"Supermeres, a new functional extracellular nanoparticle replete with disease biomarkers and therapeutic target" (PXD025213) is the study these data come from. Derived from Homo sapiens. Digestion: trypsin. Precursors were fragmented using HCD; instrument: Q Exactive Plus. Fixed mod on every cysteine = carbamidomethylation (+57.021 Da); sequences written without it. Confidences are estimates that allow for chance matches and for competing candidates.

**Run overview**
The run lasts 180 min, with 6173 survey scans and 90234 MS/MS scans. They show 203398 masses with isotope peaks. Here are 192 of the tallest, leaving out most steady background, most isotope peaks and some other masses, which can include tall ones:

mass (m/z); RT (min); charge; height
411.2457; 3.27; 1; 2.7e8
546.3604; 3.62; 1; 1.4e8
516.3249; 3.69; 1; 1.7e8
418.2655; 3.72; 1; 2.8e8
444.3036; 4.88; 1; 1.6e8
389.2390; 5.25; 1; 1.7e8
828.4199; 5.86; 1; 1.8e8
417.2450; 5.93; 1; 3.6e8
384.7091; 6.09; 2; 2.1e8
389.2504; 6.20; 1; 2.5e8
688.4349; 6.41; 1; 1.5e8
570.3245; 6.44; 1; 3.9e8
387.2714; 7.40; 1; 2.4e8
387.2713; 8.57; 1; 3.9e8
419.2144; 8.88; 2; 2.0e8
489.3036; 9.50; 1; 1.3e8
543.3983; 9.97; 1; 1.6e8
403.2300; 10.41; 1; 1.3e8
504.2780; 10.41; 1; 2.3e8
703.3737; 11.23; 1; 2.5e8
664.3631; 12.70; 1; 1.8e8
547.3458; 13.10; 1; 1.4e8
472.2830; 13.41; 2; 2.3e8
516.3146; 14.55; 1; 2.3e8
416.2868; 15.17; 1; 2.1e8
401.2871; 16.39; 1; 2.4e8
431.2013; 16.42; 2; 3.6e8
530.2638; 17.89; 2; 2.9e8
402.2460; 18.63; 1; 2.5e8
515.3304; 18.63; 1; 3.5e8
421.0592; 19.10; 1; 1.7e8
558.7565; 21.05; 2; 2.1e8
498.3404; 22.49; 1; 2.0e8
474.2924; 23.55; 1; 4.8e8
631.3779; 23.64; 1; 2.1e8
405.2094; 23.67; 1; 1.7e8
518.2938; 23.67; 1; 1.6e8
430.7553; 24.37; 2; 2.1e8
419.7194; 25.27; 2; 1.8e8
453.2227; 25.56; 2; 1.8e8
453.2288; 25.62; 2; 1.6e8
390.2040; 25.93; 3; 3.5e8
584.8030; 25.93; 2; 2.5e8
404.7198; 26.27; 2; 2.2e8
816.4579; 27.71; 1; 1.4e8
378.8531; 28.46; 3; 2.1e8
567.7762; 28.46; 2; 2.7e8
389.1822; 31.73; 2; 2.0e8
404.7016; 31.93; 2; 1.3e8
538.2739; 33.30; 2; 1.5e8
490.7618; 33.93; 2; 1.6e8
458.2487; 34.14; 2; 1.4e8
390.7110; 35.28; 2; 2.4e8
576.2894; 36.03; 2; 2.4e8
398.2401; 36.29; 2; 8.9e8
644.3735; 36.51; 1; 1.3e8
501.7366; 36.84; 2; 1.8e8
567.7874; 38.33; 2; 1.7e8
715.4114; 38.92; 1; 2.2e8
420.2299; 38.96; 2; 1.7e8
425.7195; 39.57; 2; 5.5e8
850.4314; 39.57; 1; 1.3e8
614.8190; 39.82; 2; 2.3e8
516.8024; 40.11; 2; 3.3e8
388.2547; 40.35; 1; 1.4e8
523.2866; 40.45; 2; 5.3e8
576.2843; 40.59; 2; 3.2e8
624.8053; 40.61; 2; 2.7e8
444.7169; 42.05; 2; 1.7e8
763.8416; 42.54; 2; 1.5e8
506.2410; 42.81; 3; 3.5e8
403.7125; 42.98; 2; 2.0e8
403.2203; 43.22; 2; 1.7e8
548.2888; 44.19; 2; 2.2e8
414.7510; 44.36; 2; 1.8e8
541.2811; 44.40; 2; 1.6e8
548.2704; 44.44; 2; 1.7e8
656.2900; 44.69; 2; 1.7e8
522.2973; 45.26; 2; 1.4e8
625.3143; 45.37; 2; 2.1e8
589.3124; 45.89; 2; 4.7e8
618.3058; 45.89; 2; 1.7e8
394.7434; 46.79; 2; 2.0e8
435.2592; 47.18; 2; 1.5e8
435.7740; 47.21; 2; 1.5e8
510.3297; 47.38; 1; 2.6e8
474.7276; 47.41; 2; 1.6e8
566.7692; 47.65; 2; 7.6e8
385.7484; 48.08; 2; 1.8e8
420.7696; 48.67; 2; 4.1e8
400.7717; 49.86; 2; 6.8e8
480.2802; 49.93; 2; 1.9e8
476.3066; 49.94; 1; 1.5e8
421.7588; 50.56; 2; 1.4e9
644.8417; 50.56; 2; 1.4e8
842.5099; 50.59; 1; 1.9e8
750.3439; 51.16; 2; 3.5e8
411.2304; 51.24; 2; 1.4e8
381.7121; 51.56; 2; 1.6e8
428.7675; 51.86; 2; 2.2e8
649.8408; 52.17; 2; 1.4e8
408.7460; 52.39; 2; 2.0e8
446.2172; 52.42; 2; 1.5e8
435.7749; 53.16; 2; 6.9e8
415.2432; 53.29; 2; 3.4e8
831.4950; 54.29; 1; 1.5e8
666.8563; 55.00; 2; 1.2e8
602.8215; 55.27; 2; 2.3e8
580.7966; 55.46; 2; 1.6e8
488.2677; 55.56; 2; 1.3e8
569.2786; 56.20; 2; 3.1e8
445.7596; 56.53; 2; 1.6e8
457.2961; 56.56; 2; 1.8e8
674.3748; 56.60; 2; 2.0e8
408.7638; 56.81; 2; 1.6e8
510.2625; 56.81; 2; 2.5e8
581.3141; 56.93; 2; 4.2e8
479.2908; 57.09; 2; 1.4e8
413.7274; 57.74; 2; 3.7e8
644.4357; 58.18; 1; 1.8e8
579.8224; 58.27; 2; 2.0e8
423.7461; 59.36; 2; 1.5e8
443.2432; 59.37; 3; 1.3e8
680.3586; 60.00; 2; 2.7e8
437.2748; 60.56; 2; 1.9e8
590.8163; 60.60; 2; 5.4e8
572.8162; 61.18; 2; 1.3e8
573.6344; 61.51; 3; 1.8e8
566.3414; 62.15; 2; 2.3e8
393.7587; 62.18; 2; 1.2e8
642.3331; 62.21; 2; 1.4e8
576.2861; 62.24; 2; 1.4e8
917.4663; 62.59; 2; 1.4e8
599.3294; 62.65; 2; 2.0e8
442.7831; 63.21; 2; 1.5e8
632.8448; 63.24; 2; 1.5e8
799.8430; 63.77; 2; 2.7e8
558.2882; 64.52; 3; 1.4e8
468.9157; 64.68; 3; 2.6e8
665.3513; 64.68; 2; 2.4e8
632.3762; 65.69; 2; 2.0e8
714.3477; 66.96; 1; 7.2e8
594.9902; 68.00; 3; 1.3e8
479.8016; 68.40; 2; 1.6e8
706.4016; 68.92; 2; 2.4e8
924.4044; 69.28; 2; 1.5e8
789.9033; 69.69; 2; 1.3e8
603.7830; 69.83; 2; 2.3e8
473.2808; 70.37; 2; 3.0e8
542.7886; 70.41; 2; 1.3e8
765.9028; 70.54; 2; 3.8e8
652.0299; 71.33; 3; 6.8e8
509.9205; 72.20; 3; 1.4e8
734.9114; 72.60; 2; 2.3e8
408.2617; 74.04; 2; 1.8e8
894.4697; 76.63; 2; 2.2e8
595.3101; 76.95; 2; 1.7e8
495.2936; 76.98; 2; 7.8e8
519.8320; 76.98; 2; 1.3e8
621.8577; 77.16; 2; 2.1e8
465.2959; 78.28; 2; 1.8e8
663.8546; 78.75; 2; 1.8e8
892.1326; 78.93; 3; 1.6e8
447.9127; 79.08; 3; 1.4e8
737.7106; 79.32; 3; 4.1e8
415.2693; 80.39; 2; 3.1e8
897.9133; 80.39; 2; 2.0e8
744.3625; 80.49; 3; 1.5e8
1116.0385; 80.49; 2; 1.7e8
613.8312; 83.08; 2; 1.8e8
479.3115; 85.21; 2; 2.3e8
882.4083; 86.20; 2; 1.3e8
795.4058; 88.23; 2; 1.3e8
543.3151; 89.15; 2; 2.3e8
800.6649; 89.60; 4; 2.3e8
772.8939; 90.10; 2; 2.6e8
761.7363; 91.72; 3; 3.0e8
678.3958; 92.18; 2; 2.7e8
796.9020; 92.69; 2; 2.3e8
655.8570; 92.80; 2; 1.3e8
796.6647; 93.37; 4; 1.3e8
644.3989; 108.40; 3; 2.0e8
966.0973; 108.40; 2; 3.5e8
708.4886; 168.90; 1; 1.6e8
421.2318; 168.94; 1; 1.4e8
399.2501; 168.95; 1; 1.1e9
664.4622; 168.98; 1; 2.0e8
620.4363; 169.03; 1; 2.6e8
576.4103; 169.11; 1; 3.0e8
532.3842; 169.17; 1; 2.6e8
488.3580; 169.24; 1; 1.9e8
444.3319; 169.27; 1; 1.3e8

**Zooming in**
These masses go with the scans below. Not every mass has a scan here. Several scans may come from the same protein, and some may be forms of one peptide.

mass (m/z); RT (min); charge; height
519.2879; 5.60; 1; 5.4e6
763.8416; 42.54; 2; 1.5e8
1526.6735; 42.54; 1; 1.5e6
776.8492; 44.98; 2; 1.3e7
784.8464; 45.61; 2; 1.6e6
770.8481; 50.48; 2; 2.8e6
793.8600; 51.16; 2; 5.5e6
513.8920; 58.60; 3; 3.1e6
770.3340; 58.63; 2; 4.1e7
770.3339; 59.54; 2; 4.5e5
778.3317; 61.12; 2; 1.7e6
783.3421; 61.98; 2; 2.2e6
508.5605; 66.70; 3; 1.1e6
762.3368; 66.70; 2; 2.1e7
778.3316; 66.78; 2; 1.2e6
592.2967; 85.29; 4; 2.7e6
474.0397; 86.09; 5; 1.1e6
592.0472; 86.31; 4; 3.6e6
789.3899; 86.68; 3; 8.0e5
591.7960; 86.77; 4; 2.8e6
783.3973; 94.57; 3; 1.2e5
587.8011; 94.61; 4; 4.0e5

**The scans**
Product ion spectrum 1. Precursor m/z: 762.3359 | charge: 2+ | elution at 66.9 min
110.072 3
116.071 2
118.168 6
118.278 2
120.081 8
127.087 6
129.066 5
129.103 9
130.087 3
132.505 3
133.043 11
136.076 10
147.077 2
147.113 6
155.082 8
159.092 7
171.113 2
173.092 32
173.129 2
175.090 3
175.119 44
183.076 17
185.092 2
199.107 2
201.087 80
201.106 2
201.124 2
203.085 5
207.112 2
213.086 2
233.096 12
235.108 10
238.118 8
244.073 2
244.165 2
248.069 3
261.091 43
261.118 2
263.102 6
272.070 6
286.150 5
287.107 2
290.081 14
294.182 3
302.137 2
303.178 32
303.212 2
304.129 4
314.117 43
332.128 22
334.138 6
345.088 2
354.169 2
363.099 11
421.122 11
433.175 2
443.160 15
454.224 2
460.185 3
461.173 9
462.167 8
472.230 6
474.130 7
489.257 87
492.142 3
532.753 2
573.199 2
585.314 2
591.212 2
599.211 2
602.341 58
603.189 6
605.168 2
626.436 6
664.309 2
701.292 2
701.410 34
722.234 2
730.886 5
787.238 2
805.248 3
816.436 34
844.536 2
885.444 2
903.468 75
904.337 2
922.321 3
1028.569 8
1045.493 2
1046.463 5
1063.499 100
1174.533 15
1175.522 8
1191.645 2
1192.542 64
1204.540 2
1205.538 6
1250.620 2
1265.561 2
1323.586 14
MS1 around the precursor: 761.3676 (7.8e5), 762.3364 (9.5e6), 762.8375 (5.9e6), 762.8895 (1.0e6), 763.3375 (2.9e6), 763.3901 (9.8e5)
Peak annotations: 175.119 (y1), 303.178 (y2), 489.257 (y3), 602.341 (y4), 701.410 (y5), 816.436 (y6), 903.468 (y7), 1063.499 (y8), 1192.542 (y9), 1323.586 (y10), 201.087 (b2), 332.128 (b3), 461.173 (b4), 922.321 (b8), 286.150 (y2-NH3), 472.230 (y3-NH3), 585.314 (y4-NH3), 1045.493 (y8-H2O), 1174.533 (y9-H2O), 1175.522 (y9-NH3), 183.076 (b2-H2O), 314.117 (b3-H2O), 443.160 (b4-H2O), 603.189 (b5-H2O), 805.248 (b7-H2O), 173.092 (a2), 304.129 (a3), 433.175 (a4), 175.090 (internal AM-CO), 203.085 (internal AM), 233.096 (internal ME-CO), 248.069 (internal CS), 261.091 (internal ME), 272.070 (internal EC-H2O), 290.081 (internal EC), 302.137 (internal SDV), 345.088 (internal CSD-H2O), 363.099 (internal CSD), 421.122 (internal MEC), 462.167 (internal CSDV), 492.142 (internal ECSD), 133.043 (imm. C(cam)), 159.092 (imm. W)
Peptide: EAMECSDVIWQR, probability 99%

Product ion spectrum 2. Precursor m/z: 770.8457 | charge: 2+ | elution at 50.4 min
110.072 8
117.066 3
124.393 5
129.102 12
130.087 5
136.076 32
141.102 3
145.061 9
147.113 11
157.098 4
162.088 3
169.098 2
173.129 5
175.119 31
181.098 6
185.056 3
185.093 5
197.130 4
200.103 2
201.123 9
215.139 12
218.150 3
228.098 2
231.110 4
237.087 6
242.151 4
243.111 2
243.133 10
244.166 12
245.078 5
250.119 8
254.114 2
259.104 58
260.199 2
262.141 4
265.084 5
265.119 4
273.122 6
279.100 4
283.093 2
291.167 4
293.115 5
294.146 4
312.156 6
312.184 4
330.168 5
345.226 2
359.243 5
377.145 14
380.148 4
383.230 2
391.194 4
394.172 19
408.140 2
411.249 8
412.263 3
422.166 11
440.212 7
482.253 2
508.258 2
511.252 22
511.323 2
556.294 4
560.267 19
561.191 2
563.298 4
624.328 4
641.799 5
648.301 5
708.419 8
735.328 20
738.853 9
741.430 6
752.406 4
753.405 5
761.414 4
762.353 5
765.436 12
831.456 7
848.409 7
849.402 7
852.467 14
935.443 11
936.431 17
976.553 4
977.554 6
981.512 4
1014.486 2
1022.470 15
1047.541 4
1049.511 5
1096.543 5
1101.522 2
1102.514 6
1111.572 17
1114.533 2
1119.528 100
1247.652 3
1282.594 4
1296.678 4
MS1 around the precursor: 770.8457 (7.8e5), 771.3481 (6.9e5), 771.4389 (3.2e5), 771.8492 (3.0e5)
Peak annotations: 175.119 (y1), 391.194 (y3), 735.328 (y6), 848.409 (y7), 935.443 (y8), 1022.470 (y9), 1119.528 (y10), 560.267 (y10++), 1282.594 (y11), 641.799 (y11++), 145.061 (b2), 259.104 (b3), 422.166 (b4), 273.122 (y2-NH3), 1101.522 (y10-H2O), 117.066 (a2), 231.110 (a3), 394.172 (a4), 157.098 (internal PS-CO), 173.129 (internal SL-CO), 185.093 (internal PS), 201.123 (internal SL), 136.076 (imm. Y)
Peptide: SGNYPSSLSNE(+14.02)TDR, probability 85%

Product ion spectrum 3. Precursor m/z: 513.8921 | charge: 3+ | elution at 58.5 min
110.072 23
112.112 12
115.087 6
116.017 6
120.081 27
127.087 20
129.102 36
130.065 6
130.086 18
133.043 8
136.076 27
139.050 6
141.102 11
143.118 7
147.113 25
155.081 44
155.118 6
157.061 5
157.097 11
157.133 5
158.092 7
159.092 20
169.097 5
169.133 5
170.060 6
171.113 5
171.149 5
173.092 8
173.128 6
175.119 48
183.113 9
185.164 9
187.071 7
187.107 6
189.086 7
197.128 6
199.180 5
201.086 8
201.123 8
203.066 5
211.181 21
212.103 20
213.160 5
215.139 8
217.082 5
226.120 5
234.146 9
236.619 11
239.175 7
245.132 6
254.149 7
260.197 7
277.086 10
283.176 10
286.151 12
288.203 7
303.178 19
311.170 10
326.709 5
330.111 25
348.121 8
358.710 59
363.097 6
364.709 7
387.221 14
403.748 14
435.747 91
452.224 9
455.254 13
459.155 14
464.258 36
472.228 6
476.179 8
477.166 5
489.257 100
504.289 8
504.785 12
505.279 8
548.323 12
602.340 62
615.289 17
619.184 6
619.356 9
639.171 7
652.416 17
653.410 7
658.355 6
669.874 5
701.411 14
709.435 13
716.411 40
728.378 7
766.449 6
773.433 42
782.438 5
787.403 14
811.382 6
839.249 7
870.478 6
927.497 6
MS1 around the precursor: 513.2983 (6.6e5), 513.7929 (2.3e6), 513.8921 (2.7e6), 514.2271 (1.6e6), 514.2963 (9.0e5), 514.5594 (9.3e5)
Compared with scan 1, this peptide measures about 16.00 Da heavier. The peaks in common include that scan's b2, y1, y2, y3, y4 and y5. Moved by the same mass: scan 1's b3 to 348.121, b4 to 477.166.
Peak annotations: 175.119 (y1), 303.178 (y2), 489.257 (y3), 245.132 (y3++), 602.340 (y4), 701.411 (y5), 201.086 (b2), 348.121 (b3), 477.166 (b4), 839.249 (b7), 158.092 (y1-NH3), 286.151 (y2-NH3), 472.228 (y3-NH3), 236.619 (y3-NH3++), 330.111 (b3-H2O), 459.155 (b4-H2O), 619.184 (b5-H2O), 173.092 (a2), 363.097 (internal CSD), 133.043 (imm. C(cam)), 159.092 (imm. W)
Peptide: EAM(+15.99)ECSDVIWQR, probability 99%
Likely also present: VGPGPALM(+15.99)LR [z=2] - 157.097 (b2), 254.149 (b3), 288.203 (y2), 311.170 (b4), 548.323 (y4), 619.356 (y5), 716.411 (y6), 773.433 (y7)

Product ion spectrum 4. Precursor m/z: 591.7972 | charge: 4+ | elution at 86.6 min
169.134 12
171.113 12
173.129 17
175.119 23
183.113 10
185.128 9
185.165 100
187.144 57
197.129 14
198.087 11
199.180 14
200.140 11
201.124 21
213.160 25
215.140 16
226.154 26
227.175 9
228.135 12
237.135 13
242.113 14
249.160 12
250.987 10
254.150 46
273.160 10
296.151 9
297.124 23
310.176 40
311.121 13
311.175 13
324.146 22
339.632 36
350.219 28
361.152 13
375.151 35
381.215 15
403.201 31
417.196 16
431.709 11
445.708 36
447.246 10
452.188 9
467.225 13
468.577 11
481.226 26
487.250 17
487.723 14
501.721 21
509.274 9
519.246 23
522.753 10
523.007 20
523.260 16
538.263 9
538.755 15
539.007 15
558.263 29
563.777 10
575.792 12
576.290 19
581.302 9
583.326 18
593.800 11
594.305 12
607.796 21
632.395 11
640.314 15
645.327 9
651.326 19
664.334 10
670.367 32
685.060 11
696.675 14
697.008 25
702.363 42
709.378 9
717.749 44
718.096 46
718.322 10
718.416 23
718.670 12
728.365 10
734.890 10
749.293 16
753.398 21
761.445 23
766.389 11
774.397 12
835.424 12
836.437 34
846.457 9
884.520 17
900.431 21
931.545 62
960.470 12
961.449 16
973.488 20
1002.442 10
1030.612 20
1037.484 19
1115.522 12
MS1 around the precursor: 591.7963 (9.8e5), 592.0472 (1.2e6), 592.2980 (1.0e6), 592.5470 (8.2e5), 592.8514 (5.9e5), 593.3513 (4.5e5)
Peak annotations: 310.176 (y2), 381.215 (y3), 509.274 (y4), 640.314 (y5), 753.398 (y6), 900.431 (y7), 1037.484 (y8), 519.246 (y8++), 575.792 (y9++), 702.363 (y12++), 468.577 (y12+++), 766.389 (y14++), 538.755 (y18++++), 213.160 (b2), 350.219 (b3), 417.196 (b6++), 445.708 (b7++), 961.449 (b8), 481.226 (b8++), 1115.522 (b10), 558.263 (b10++), 607.796 (b11++), 664.334 (b12++), 836.437 (y7-CH4SO), 973.488 (y8-CH4SO), 487.250 (y8-CH4SO++), 645.327 (y11-NH3++), 670.367 (y12-CH4SO++), 185.165 (a2), 254.150 (internal PGV), 651.326 (internal PGVIHM(+15.99)), 539.007 (y18++++ M+1)
Peptide: LVHWCHGAPGVIHM(+15.99)LMQAYK, probability 99%

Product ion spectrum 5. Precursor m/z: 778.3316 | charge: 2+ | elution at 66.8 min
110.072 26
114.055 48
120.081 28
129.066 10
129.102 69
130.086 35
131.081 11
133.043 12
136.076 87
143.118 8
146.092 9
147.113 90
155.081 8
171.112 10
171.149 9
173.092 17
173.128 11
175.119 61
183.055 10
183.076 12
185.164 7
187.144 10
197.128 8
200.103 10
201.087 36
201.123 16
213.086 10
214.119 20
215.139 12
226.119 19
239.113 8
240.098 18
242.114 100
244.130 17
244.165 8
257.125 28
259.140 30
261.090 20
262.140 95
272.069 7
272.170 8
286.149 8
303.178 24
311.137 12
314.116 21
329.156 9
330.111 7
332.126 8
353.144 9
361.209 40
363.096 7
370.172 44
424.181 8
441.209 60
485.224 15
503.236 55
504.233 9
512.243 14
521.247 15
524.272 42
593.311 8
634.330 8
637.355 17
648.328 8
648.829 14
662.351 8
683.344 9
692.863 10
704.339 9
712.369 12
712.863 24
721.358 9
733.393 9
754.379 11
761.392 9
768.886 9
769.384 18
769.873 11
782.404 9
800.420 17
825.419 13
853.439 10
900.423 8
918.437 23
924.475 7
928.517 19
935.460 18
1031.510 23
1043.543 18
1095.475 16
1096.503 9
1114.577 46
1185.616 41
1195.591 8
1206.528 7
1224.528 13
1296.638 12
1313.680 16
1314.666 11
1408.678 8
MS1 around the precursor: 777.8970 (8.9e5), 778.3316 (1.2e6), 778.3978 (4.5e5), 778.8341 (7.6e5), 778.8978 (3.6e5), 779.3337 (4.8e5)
Peak annotations: 175.119 (y1), 303.178 (y2), 521.247 (y3), 634.330 (y4), 733.393 (y5), 935.460 (y7), 1095.475 (y8), 1224.528 (y9), 201.087 (b2), 332.126 (b3), 286.149 (y2-NH3), 503.236 (y3-H2O), 918.437 (y7-NH3), 1206.528 (y9-H2O), 183.076 (b2-H2O), 314.116 (b3-H2O), 173.092 (a2), 133.043 (imm. C(cam))
Peptide: EAMECSDVIW(+31.99)QR, probability 40%

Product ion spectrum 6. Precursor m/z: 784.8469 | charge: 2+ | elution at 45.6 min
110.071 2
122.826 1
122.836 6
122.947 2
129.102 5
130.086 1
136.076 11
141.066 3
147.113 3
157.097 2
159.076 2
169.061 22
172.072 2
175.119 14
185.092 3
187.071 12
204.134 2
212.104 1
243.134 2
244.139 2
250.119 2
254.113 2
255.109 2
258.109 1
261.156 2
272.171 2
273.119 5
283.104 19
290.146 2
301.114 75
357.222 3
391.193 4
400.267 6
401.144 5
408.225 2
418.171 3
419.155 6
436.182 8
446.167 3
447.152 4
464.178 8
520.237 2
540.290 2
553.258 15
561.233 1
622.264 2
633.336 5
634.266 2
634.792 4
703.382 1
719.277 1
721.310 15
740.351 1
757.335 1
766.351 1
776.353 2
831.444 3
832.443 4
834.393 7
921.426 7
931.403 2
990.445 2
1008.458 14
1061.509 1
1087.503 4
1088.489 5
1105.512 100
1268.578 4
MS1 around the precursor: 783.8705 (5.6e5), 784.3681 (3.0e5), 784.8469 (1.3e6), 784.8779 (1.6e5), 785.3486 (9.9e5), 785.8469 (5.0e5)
Peak annotations: 175.119 (y1), 290.146 (y2), 391.193 (y3), 520.237 (y4), 721.310 (y6), 834.393 (y7), 921.426 (y8), 1008.458 (y9), 1105.512 (y10), 553.258 (y10++), 1268.578 (y11), 634.792 (y11++), 187.071 (b2), 301.114 (b3), 464.178 (b4), 561.233 (b5), 990.445 (y9-H2O), 1087.503 (y10-H2O), 1088.489 (y10-NH3), 169.061 (b2-H2O), 283.104 (b3-H2O), 446.167 (b4-H2O), 447.152 (b4-NH3), 159.076 (a2), 273.119 (a3), 436.182 (a4), 157.097 (internal PS-CO), 172.072 (internal GN), 185.092 (internal PS), 136.076 (imm. Y)
Peptide: (+42.01)-SGNYPSSLSNETDR, probability 75%

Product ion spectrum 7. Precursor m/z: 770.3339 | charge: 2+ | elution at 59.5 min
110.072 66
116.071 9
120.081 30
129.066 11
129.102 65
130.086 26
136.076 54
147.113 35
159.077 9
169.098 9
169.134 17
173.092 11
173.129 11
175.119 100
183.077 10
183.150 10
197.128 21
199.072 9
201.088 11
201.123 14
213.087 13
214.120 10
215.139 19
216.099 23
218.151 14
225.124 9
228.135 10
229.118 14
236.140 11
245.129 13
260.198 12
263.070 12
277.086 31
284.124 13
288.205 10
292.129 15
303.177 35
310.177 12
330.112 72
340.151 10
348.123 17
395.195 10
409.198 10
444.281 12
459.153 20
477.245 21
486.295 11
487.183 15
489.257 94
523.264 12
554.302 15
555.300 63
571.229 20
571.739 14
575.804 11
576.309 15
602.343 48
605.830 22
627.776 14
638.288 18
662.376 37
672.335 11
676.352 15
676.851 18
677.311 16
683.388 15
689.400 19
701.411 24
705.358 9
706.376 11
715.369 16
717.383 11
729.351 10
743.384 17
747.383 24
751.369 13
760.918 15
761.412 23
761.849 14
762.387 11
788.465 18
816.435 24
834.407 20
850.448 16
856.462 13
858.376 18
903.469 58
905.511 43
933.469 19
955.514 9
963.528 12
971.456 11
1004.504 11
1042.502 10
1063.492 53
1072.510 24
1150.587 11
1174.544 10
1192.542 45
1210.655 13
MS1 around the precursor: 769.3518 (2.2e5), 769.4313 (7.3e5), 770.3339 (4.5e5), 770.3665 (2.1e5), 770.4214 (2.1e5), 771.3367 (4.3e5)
The same neutral mass as scan 3, in a different charge state. The peaks in common include scan 3's b2, b3, y1, y2, y3, y4 and y5.
Peak annotations: 175.119 (y1), 303.177 (y2), 489.257 (y3), 602.343 (y4), 701.411 (y5), 816.435 (y6), 903.469 (y7), 1063.492 (y8), 1192.542 (y9), 201.088 (b2), 348.123 (b3), 1174.544 (y9-H2O), 183.077 (b2-H2O), 284.124 (b3-CH4SO), 330.112 (b3-H2O), 459.153 (b4-H2O), 173.092 (a2)
Peptide: EAM(+15.99)ECSDVIWQR, probability 99%

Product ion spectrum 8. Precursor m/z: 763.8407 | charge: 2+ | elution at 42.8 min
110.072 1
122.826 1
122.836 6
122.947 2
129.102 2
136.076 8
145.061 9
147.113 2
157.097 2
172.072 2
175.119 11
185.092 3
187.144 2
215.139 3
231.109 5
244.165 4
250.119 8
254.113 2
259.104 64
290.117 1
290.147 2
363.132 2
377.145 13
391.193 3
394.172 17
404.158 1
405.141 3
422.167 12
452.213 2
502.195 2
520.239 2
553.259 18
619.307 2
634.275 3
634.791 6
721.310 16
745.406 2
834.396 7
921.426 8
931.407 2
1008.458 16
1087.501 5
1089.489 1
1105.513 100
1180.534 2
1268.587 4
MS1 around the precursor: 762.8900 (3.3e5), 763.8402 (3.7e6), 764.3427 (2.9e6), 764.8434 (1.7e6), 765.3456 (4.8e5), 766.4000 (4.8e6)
Against scan 2, the neutral mass is about 14.01 Da lighter. Shared peaks include scan 2's b2, b3, b4, y1 and y3. Moved by the same mass: scan 2's y6 to 721.310, y7 to 834.396, y8 to 921.426, y9 to 1008.458, y10 to 1105.513.
Peak annotations: 175.119 (y1), 290.147 (y2), 391.193 (y3), 520.239 (y4), 634.275 (y5), 721.310 (y6), 834.396 (y7), 921.426 (y8), 1008.458 (y9), 1105.513 (y10), 553.259 (y10++), 634.791 (y11++), 145.061 (b2), 259.104 (b3), 422.167 (b4), 452.213 (y8-H2O++), 1087.501 (y10-H2O), 404.158 (b4-H2O), 405.141 (b4-NH3), 502.195 (b5-NH3), 231.109 (a3), 394.172 (a4), 157.097 (internal PS-CO), 172.072 (internal GN), 185.092 (internal PS), 136.076 (imm. Y)
Peptide: SGNYPSSLSNETDR, probability 99%

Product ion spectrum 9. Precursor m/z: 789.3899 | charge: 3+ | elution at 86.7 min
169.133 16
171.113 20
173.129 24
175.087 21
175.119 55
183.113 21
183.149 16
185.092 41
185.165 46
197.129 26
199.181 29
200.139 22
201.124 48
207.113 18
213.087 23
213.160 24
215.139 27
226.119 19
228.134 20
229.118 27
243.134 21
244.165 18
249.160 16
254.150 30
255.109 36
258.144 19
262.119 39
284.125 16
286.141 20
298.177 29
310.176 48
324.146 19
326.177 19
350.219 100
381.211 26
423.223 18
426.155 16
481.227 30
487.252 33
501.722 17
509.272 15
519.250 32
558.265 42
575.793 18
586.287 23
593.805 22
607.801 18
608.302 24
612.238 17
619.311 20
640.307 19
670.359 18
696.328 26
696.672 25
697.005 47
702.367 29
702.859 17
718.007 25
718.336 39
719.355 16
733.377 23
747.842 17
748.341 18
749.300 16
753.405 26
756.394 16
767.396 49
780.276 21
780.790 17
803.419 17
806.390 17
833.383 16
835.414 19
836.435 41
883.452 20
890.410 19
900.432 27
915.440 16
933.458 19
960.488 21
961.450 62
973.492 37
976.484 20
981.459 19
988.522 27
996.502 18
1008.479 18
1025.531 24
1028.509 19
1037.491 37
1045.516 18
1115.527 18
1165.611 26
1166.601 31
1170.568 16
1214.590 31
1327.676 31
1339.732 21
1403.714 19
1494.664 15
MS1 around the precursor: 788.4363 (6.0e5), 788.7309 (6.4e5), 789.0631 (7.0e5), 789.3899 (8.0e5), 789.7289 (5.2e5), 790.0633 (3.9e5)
Peak annotations: 310.176 (y2), 381.211 (y3), 509.272 (y4), 640.307 (y5), 753.405 (y6), 900.432 (y7), 1037.491 (y8), 519.250 (y8++), 575.793 (y9++), 1403.714 (y12), 702.367 (y12++), 718.007 (y18+++), 213.160 (b2), 350.219 (b3), 696.328 (b5), 833.383 (b6), 890.410 (b7), 961.450 (b8), 481.227 (b8++), 1115.527 (b10), 558.265 (b10++), 1214.590 (b11), 607.801 (b11++), 1327.676 (b12), 806.390 (b14++), 836.435 (y7-CH4SO), 973.492 (y8-CH4SO), 487.252 (y8-CH4SO++), 185.165 (a2), 933.458 (a8), 767.396 (prec-CH4SO+++), 226.119 (internal GAP), 254.150 (internal PGV), 426.155 (internal CHGA), 608.302 (b11++ M+1), 718.336 (y18+++ M+1)
Peptide: LVHWCHGAPGVIHM(+15.99)LMQAYK selected as M+2, probability 99%

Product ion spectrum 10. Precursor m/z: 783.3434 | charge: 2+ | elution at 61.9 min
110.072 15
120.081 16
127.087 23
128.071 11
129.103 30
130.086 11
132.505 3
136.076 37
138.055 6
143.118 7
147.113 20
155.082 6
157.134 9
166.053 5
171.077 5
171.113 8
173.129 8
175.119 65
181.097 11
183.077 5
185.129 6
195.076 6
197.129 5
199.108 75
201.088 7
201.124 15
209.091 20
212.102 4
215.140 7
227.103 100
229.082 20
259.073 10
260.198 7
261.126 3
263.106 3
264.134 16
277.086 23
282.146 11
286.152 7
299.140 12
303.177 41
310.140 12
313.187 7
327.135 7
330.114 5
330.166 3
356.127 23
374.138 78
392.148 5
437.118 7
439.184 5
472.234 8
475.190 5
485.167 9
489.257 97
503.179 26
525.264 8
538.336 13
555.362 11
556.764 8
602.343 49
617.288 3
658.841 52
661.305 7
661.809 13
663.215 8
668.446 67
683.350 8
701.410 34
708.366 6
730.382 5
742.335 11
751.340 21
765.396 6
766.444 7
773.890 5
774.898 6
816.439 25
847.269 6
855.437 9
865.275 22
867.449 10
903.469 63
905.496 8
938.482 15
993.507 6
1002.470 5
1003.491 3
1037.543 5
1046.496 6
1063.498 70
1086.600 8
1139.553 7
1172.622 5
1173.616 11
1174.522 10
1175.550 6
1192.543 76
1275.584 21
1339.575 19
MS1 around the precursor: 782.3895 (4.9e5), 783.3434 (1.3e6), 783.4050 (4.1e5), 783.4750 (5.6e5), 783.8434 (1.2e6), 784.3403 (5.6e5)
Relative to scan 3, this peptide measures about 26.02 Da heavier. The peaks in common include scan 3's y1, y2, y3, y4 and y5. Shifted by that mass: that scan's b2 to 227.103, b3 to 374.138, b4 to 503.179, b7 to 865.275.
Peak annotations: 175.119 (y1), 303.177 (y2), 489.257 (y3), 602.343 (y4), 701.410 (y5), 816.439 (y6), 903.469 (y7), 1063.498 (y8), 1192.543 (y9), 1339.575 (y10), 227.103 (b2), 374.138 (b3), 503.179 (b4), 663.215 (b5), 865.275 (b7), 286.152 (y2-NH3), 472.234 (y3-NH3), 1174.522 (y9-H2O), 1275.584 (y10-CH4SO), 209.091 (b2-H2O), 310.140 (b3-CH4SO), 356.127 (b3-H2O), 439.184 (b4-CH4SO), 485.167 (b4-H2O), 128.071 (a1), 199.108 (a2), 751.340 (prec-CH4SO++), 259.073 (internal M(+15.99)E-H2O), 277.086 (internal M(+15.99)E), 437.118 (internal M(+15.99)EC)
Peptide: (+26.02)-EAM(+15.99)ECSDVIWQR, probability 85%

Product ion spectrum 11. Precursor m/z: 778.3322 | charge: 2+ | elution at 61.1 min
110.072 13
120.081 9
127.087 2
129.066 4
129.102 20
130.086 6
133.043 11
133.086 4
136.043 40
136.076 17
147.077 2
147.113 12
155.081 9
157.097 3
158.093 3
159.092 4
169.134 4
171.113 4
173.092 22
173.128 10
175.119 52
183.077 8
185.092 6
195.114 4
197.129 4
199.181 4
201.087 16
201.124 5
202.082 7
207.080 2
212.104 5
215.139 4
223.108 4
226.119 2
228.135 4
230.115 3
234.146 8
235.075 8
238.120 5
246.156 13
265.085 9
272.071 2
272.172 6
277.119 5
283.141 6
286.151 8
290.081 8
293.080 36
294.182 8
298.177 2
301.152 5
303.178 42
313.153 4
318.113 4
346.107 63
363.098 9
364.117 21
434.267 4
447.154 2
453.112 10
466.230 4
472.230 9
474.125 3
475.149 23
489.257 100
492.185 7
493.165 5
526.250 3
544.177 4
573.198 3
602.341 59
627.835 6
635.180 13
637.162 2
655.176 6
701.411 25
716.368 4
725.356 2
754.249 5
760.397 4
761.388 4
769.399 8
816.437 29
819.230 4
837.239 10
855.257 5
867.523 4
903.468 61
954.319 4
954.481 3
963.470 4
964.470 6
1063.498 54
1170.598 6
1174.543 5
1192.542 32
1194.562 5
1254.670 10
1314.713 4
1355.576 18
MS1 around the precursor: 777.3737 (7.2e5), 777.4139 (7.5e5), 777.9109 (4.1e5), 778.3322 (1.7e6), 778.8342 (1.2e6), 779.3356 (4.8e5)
Compared with scan 1, the neutral mass is about 31.99 Da heavier. Shared peaks include scan 1's y2, y3, y4, y5, y6, y7, y8 and y9. Shifted by that mass: scan 1's b3 to 364.117, b4 to 493.165, b8 to 954.319, y10 to 1355.576.
Peak annotations: 175.119 (y1), 303.178 (y2), 489.257 (y3), 602.341 (y4), 701.411 (y5), 816.437 (y6), 903.468 (y7), 1063.498 (y8), 1192.542 (y9), 1355.576 (y10), 201.087 (b2), 364.117 (b3), 493.165 (b4), 855.257 (b7), 954.319 (b8), 158.093 (y1-NH3), 286.151 (y2-NH3), 472.230 (y3-NH3), 183.077 (b2-H2O), 346.107 (b3-H2O), 475.149 (b4-H2O), 635.180 (b5-H2O), 837.239 (b7-H2O), 173.092 (a2), 207.080 (internal AM(+31.99)-CO), 235.075 (internal AM(+31.99)), 265.085 (internal M(+31.99)E-CO), 272.071 (internal EC-H2O), 290.081 (internal EC), 293.080 (internal M(+31.99)E), 363.098 (internal CSD), 453.112 (internal M(+31.99)EC), 133.043 (imm. C(cam)), 159.092 (imm. W)
Peptide: EAM(+31.99)ECSDVIWQR, probability 90%

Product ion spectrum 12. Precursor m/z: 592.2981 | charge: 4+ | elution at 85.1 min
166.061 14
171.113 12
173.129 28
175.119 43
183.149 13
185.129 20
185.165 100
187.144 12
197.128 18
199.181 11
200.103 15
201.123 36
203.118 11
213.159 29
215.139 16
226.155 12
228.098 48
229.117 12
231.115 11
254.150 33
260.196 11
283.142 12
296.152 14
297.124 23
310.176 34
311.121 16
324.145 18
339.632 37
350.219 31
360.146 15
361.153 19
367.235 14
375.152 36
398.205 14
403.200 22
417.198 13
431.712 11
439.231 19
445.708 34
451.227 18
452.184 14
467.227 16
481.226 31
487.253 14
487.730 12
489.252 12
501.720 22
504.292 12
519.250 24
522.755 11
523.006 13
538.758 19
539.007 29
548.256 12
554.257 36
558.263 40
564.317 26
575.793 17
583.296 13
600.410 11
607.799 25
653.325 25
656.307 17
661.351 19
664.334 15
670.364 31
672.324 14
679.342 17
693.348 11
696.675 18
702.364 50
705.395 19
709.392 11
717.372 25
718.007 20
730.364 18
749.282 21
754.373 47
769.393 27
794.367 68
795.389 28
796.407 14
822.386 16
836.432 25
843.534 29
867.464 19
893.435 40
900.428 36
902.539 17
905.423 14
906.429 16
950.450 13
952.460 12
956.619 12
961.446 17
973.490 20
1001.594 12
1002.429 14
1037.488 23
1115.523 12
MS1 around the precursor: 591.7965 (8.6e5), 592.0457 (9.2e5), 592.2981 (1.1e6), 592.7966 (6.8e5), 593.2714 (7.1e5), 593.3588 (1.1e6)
Peak annotations: 310.176 (y2), 656.307 (y5), 769.393 (y6), 900.428 (y7), 1037.488 (y8), 519.250 (y8++), 575.793 (y9++), 702.364 (y12++), 672.324 (y17+++), 718.007 (y18+++), 538.758 (y18++++), 213.159 (b2), 350.219 (b3), 417.198 (b6++), 445.708 (b7++), 961.446 (b8), 481.226 (b8++), 1115.523 (b10), 558.263 (b10++), 607.799 (b11++), 664.334 (b12++), 705.395 (y6-CH4SO), 836.432 (y7-CH4SO), 973.490 (y8-CH4SO), 487.253 (y8-CH4SO++), 670.364 (y12-CH4SO++), 906.429 (y16-NH3++), 185.165 (a2), 254.150 (internal PGV), 283.142 (internal GAPG), 367.235 (internal PGVI), 504.292 (internal PGVIH), 539.007 (y18++++ M+1)
Peptide: LVHWCHGAPGVIHMLM(+15.99)QAYK selected as M+2, probability 99%

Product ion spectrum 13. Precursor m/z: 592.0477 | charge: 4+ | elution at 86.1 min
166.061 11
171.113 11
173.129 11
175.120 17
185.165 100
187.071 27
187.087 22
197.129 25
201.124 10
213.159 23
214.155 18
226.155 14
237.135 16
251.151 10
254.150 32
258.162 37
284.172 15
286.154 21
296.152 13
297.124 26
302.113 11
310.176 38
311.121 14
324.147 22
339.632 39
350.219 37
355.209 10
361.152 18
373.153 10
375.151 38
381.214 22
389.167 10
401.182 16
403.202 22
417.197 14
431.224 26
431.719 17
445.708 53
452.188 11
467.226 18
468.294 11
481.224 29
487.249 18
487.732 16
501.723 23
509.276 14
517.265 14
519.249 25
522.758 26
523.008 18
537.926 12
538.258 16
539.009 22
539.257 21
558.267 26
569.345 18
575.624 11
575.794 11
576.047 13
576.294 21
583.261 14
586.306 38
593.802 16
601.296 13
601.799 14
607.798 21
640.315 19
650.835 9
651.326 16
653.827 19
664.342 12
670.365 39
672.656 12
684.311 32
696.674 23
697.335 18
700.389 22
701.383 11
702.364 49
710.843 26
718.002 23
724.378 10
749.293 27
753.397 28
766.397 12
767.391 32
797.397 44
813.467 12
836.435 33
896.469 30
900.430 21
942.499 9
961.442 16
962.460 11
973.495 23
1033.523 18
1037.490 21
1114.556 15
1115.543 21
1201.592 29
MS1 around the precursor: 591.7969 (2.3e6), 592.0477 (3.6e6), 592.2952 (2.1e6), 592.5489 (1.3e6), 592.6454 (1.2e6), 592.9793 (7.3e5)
Peak annotations: 310.176 (y2), 381.214 (y3), 509.276 (y4), 640.315 (y5), 753.397 (y6), 900.430 (y7), 1037.490 (y8), 519.249 (y8++), 575.794 (y9++), 653.827 (y11++), 702.364 (y12++), 766.397 (y14++), 718.002 (y18+++), 213.159 (b2), 350.219 (b3), 417.197 (b6++), 445.708 (b7++), 961.442 (b8), 481.224 (b8++), 558.267 (b10++), 607.798 (b11++), 664.342 (b12++), 537.926 (b14+++), 575.624 (b15+++), 836.435 (y7-CH4SO), 973.495 (y8-CH4SO), 487.249 (y8-CH4SO++), 670.365 (y12-CH4SO++), 185.165 (a2), 254.150 (internal PGV), 651.326 (internal PGVIHM(+15.99)), 538.258 (b14+++ M+1), 576.294 (y9++ M+1)
Peptide: LVHWCHGAPGVIHM(+15.99)LMQAYK selected as M+1, probability 99%

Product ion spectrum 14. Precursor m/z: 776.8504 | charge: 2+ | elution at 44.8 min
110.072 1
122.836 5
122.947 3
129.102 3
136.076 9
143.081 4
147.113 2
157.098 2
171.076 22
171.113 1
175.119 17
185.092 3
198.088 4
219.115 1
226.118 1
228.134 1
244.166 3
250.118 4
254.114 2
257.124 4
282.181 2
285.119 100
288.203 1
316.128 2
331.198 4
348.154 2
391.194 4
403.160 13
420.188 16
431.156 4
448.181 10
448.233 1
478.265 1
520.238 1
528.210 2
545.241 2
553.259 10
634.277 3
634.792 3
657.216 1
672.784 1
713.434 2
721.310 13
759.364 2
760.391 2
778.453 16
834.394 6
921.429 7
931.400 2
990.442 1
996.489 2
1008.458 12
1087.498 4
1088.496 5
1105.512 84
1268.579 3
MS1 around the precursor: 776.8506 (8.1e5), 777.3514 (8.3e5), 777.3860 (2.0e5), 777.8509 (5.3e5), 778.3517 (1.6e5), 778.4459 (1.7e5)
Relative to scan 8, the neutral mass is about 26.02 Da heavier. The peaks in common include that scan's y5, y6, y7, y8, y9, y10, y10++ and y11++. Moved by the same mass: scan 8's b2 to 171.076, b3 to 285.119, b4 to 448.181.
Peak annotations: 175.119 (y1), 391.194 (y3), 520.238 (y4), 634.277 (y5), 721.310 (y6), 834.394 (y7), 921.429 (y8), 1008.458 (y9), 1105.512 (y10), 553.259 (y10++), 1268.579 (y11), 634.792 (y11++), 171.076 (b2), 285.119 (b3), 448.181 (b4), 990.442 (y9-H2O), 1087.498 (y10-H2O), 431.156 (b4-NH3), 528.210 (b5-NH3), 143.081 (a2), 257.124 (a3), 420.188 (a4), 157.098 (internal PS-CO), 185.092 (internal PS), 348.154 (internal YPS), 136.076 (imm. Y), 1088.496 (y10-H2O M+1)
Peptide: (+26.02)-SGNYPSSLSNETDR, probability 70%

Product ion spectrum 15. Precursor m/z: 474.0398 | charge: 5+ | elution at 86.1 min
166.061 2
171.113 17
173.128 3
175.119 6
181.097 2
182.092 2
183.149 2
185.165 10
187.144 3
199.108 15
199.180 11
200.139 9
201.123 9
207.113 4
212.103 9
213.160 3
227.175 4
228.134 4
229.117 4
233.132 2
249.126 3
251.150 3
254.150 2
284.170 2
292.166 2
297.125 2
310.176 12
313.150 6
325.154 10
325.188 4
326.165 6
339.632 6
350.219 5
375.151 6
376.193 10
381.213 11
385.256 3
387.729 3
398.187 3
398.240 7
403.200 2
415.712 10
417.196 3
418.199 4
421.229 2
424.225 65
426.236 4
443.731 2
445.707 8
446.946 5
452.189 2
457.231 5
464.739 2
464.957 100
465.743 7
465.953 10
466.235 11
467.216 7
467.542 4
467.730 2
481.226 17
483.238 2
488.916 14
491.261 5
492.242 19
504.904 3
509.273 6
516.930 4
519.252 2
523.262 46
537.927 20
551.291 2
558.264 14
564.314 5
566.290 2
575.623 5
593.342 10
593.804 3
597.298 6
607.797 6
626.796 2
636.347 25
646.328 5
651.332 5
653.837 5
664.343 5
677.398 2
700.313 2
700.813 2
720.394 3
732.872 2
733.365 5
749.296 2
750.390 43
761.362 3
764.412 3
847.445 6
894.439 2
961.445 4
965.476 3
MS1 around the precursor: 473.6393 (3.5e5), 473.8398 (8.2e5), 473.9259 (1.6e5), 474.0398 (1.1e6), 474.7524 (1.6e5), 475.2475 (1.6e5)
Peak annotations: 310.176 (y2), 381.213 (y3), 509.273 (y4), 519.252 (y8++), 653.837 (y11++), 213.160 (b2), 350.219 (b3), 417.196 (b6++), 445.707 (b7++), 961.445 (b8), 481.226 (b8++), 558.264 (b10++), 607.797 (b11++), 664.343 (b12++), 732.872 (b13++), 488.916 (b13+++), 537.927 (b14+++), 575.623 (b15+++), 292.166 (y2-H2O), 491.261 (y4-H2O), 492.242 (y4-NH3), 185.165 (a2), 254.150 (internal PGV), 325.188 (internal APGV), 398.187 (internal IHM(+15.99)), 651.332 (internal PGVIHM(+15.99))
Peptide: LVHWCHGAPGVIHM(+15.99)LMQAYK selected as M+2, probability 85% / LVHWCHGAPGVIHMLM(+15.99)QAYK selected as M+2, probability 10%

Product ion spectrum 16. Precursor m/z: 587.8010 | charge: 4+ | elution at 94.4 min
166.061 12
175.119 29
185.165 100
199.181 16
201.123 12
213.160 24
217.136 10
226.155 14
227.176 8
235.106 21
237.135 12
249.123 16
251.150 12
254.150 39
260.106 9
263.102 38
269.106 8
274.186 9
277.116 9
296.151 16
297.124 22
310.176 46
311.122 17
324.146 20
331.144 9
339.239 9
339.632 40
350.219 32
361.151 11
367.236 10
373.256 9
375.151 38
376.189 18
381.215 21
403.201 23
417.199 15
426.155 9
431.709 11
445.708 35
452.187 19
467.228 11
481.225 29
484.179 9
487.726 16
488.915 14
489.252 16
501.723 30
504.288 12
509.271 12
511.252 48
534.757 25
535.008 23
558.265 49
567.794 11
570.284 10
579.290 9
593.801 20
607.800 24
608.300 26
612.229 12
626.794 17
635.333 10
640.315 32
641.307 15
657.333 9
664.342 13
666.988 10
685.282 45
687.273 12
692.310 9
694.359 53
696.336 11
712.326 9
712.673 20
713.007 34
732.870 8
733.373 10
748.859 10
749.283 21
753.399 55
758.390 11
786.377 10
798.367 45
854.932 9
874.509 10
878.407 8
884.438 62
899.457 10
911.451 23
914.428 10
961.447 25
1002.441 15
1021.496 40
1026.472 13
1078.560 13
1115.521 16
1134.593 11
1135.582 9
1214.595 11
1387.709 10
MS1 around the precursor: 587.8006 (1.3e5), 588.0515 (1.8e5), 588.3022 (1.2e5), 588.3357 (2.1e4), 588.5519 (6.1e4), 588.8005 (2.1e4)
Compared with scan 4, this peptide measures about 15.98 Da lighter. Recurring here: that scan's b10++, b11++, b12++, y2, y3, y4, y5 and y6. Moved by the same mass, divided by the ion's charge: that scan's y7 to 884.438, y8 to 1021.496, y8++ to 511.252, y9++ to 567.794, y12++ to 694.359.
Peak annotations: 310.176 (y2), 381.215 (y3), 509.271 (y4), 640.315 (y5), 753.399 (y6), 884.438 (y7), 1021.496 (y8), 511.252 (y8++), 1134.593 (y9), 567.794 (y9++), 1387.709 (y12), 694.359 (y12++), 758.390 (y14++), 666.988 (y17+++), 712.673 (y18+++), 534.757 (y18++++), 213.160 (b2), 350.219 (b3), 696.336 (b5), 417.199 (b6++), 445.708 (b7++), 961.447 (b8), 481.225 (b8++), 1115.521 (b10), 558.265 (b10++), 1214.595 (b11), 607.800 (b11++), 664.342 (b12++), 732.870 (b13++), 488.915 (b13+++), 854.932 (b15++), 570.284 (b15+++), 911.451 (b16-H2O++), 185.165 (a2), 235.106 (internal AY), 237.135 (internal VH), 251.150 (internal IH), 254.150 (internal PGV), 260.106 (internal MQ), 269.106 (internal HM), 296.151 (internal HW-CO), 324.146 (internal HW), 331.144 (internal MQA), 367.236 (internal PGVI), 426.155 (internal CHGA), 484.179 (internal HWC), 635.333 (internal PGVIHM), 489.252 (b13+++ M+1), 535.008 (y18++++ M+1), 608.300 (b11++ M+1), 713.007 (y18+++ M+1), 733.373 (b13++ M+1)
Peptide: LVHWCHGAPGVIHMLMQAYK, probability 99%

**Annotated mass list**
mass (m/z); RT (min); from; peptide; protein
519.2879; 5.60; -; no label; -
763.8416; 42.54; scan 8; SGNYPSSLSNETDR; LANCL2
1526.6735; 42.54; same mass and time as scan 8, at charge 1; SGNYPSSLSNETDR; LANCL2
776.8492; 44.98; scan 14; (+26.02)-SGNYPSSLSNETDR (uncertain); LANCL2, if the peptide is right
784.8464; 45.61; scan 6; (+42.01)-SGNYPSSLSNETDR (uncertain); LANCL2, if the peptide is right
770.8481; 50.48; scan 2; SGNYPSSLSNE(+14.02)TDR; LANCL2
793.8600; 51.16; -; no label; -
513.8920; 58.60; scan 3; EAM(+15.99)ECSDVIWQR; LANCL2
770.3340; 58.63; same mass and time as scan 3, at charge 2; EAM(+15.99)ECSDVIWQR; LANCL2
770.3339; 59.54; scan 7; EAM(+15.99)ECSDVIWQR; LANCL2
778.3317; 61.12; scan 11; EAM(+31.99)ECSDVIWQR; LANCL2
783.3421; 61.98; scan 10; (+26.02)-EAM(+15.99)ECSDVIWQR; LANCL2
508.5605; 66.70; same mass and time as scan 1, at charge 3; EAMECSDVIWQR; LANCL2
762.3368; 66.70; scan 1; EAMECSDVIWQR; LANCL2
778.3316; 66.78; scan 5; EAMECSDVIW(+31.99)QR (only a guess); LANCL2, if the peptide is right
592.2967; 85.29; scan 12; LVHWCHGAPGVIHMLM(+15.99)QAYK selected as M+2; LANCL2
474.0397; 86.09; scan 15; LVHWCHGAPGVIHM(+15.99)LMQAYK selected as M+2 (site uncertain); LANCL2
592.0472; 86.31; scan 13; LVHWCHGAPGVIHM(+15.99)LMQAYK selected as M+1; LANCL2
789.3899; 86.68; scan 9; LVHWCHGAPGVIHM(+15.99)LMQAYK selected as M+2; LANCL2
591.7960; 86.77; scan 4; LVHWCHGAPGVIHM(+15.99)LMQAYK; LANCL2
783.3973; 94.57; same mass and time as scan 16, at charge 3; LVHWCHGAPGVIHMLMQAYK; LANCL2
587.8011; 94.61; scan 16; LVHWCHGAPGVIHMLMQAYK; LANCL2

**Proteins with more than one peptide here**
- Scans 1, 2, 3, 4, 7, 8, 9, 10, 11, 12, 13, 15 and 16: 3 peptides of LanC-like protein 2 (LANCL2, Q9NS86). These scans cover residues 303-336 and 346-357 of its 450 residues. Scans 5, 6 and 14 may belong here too.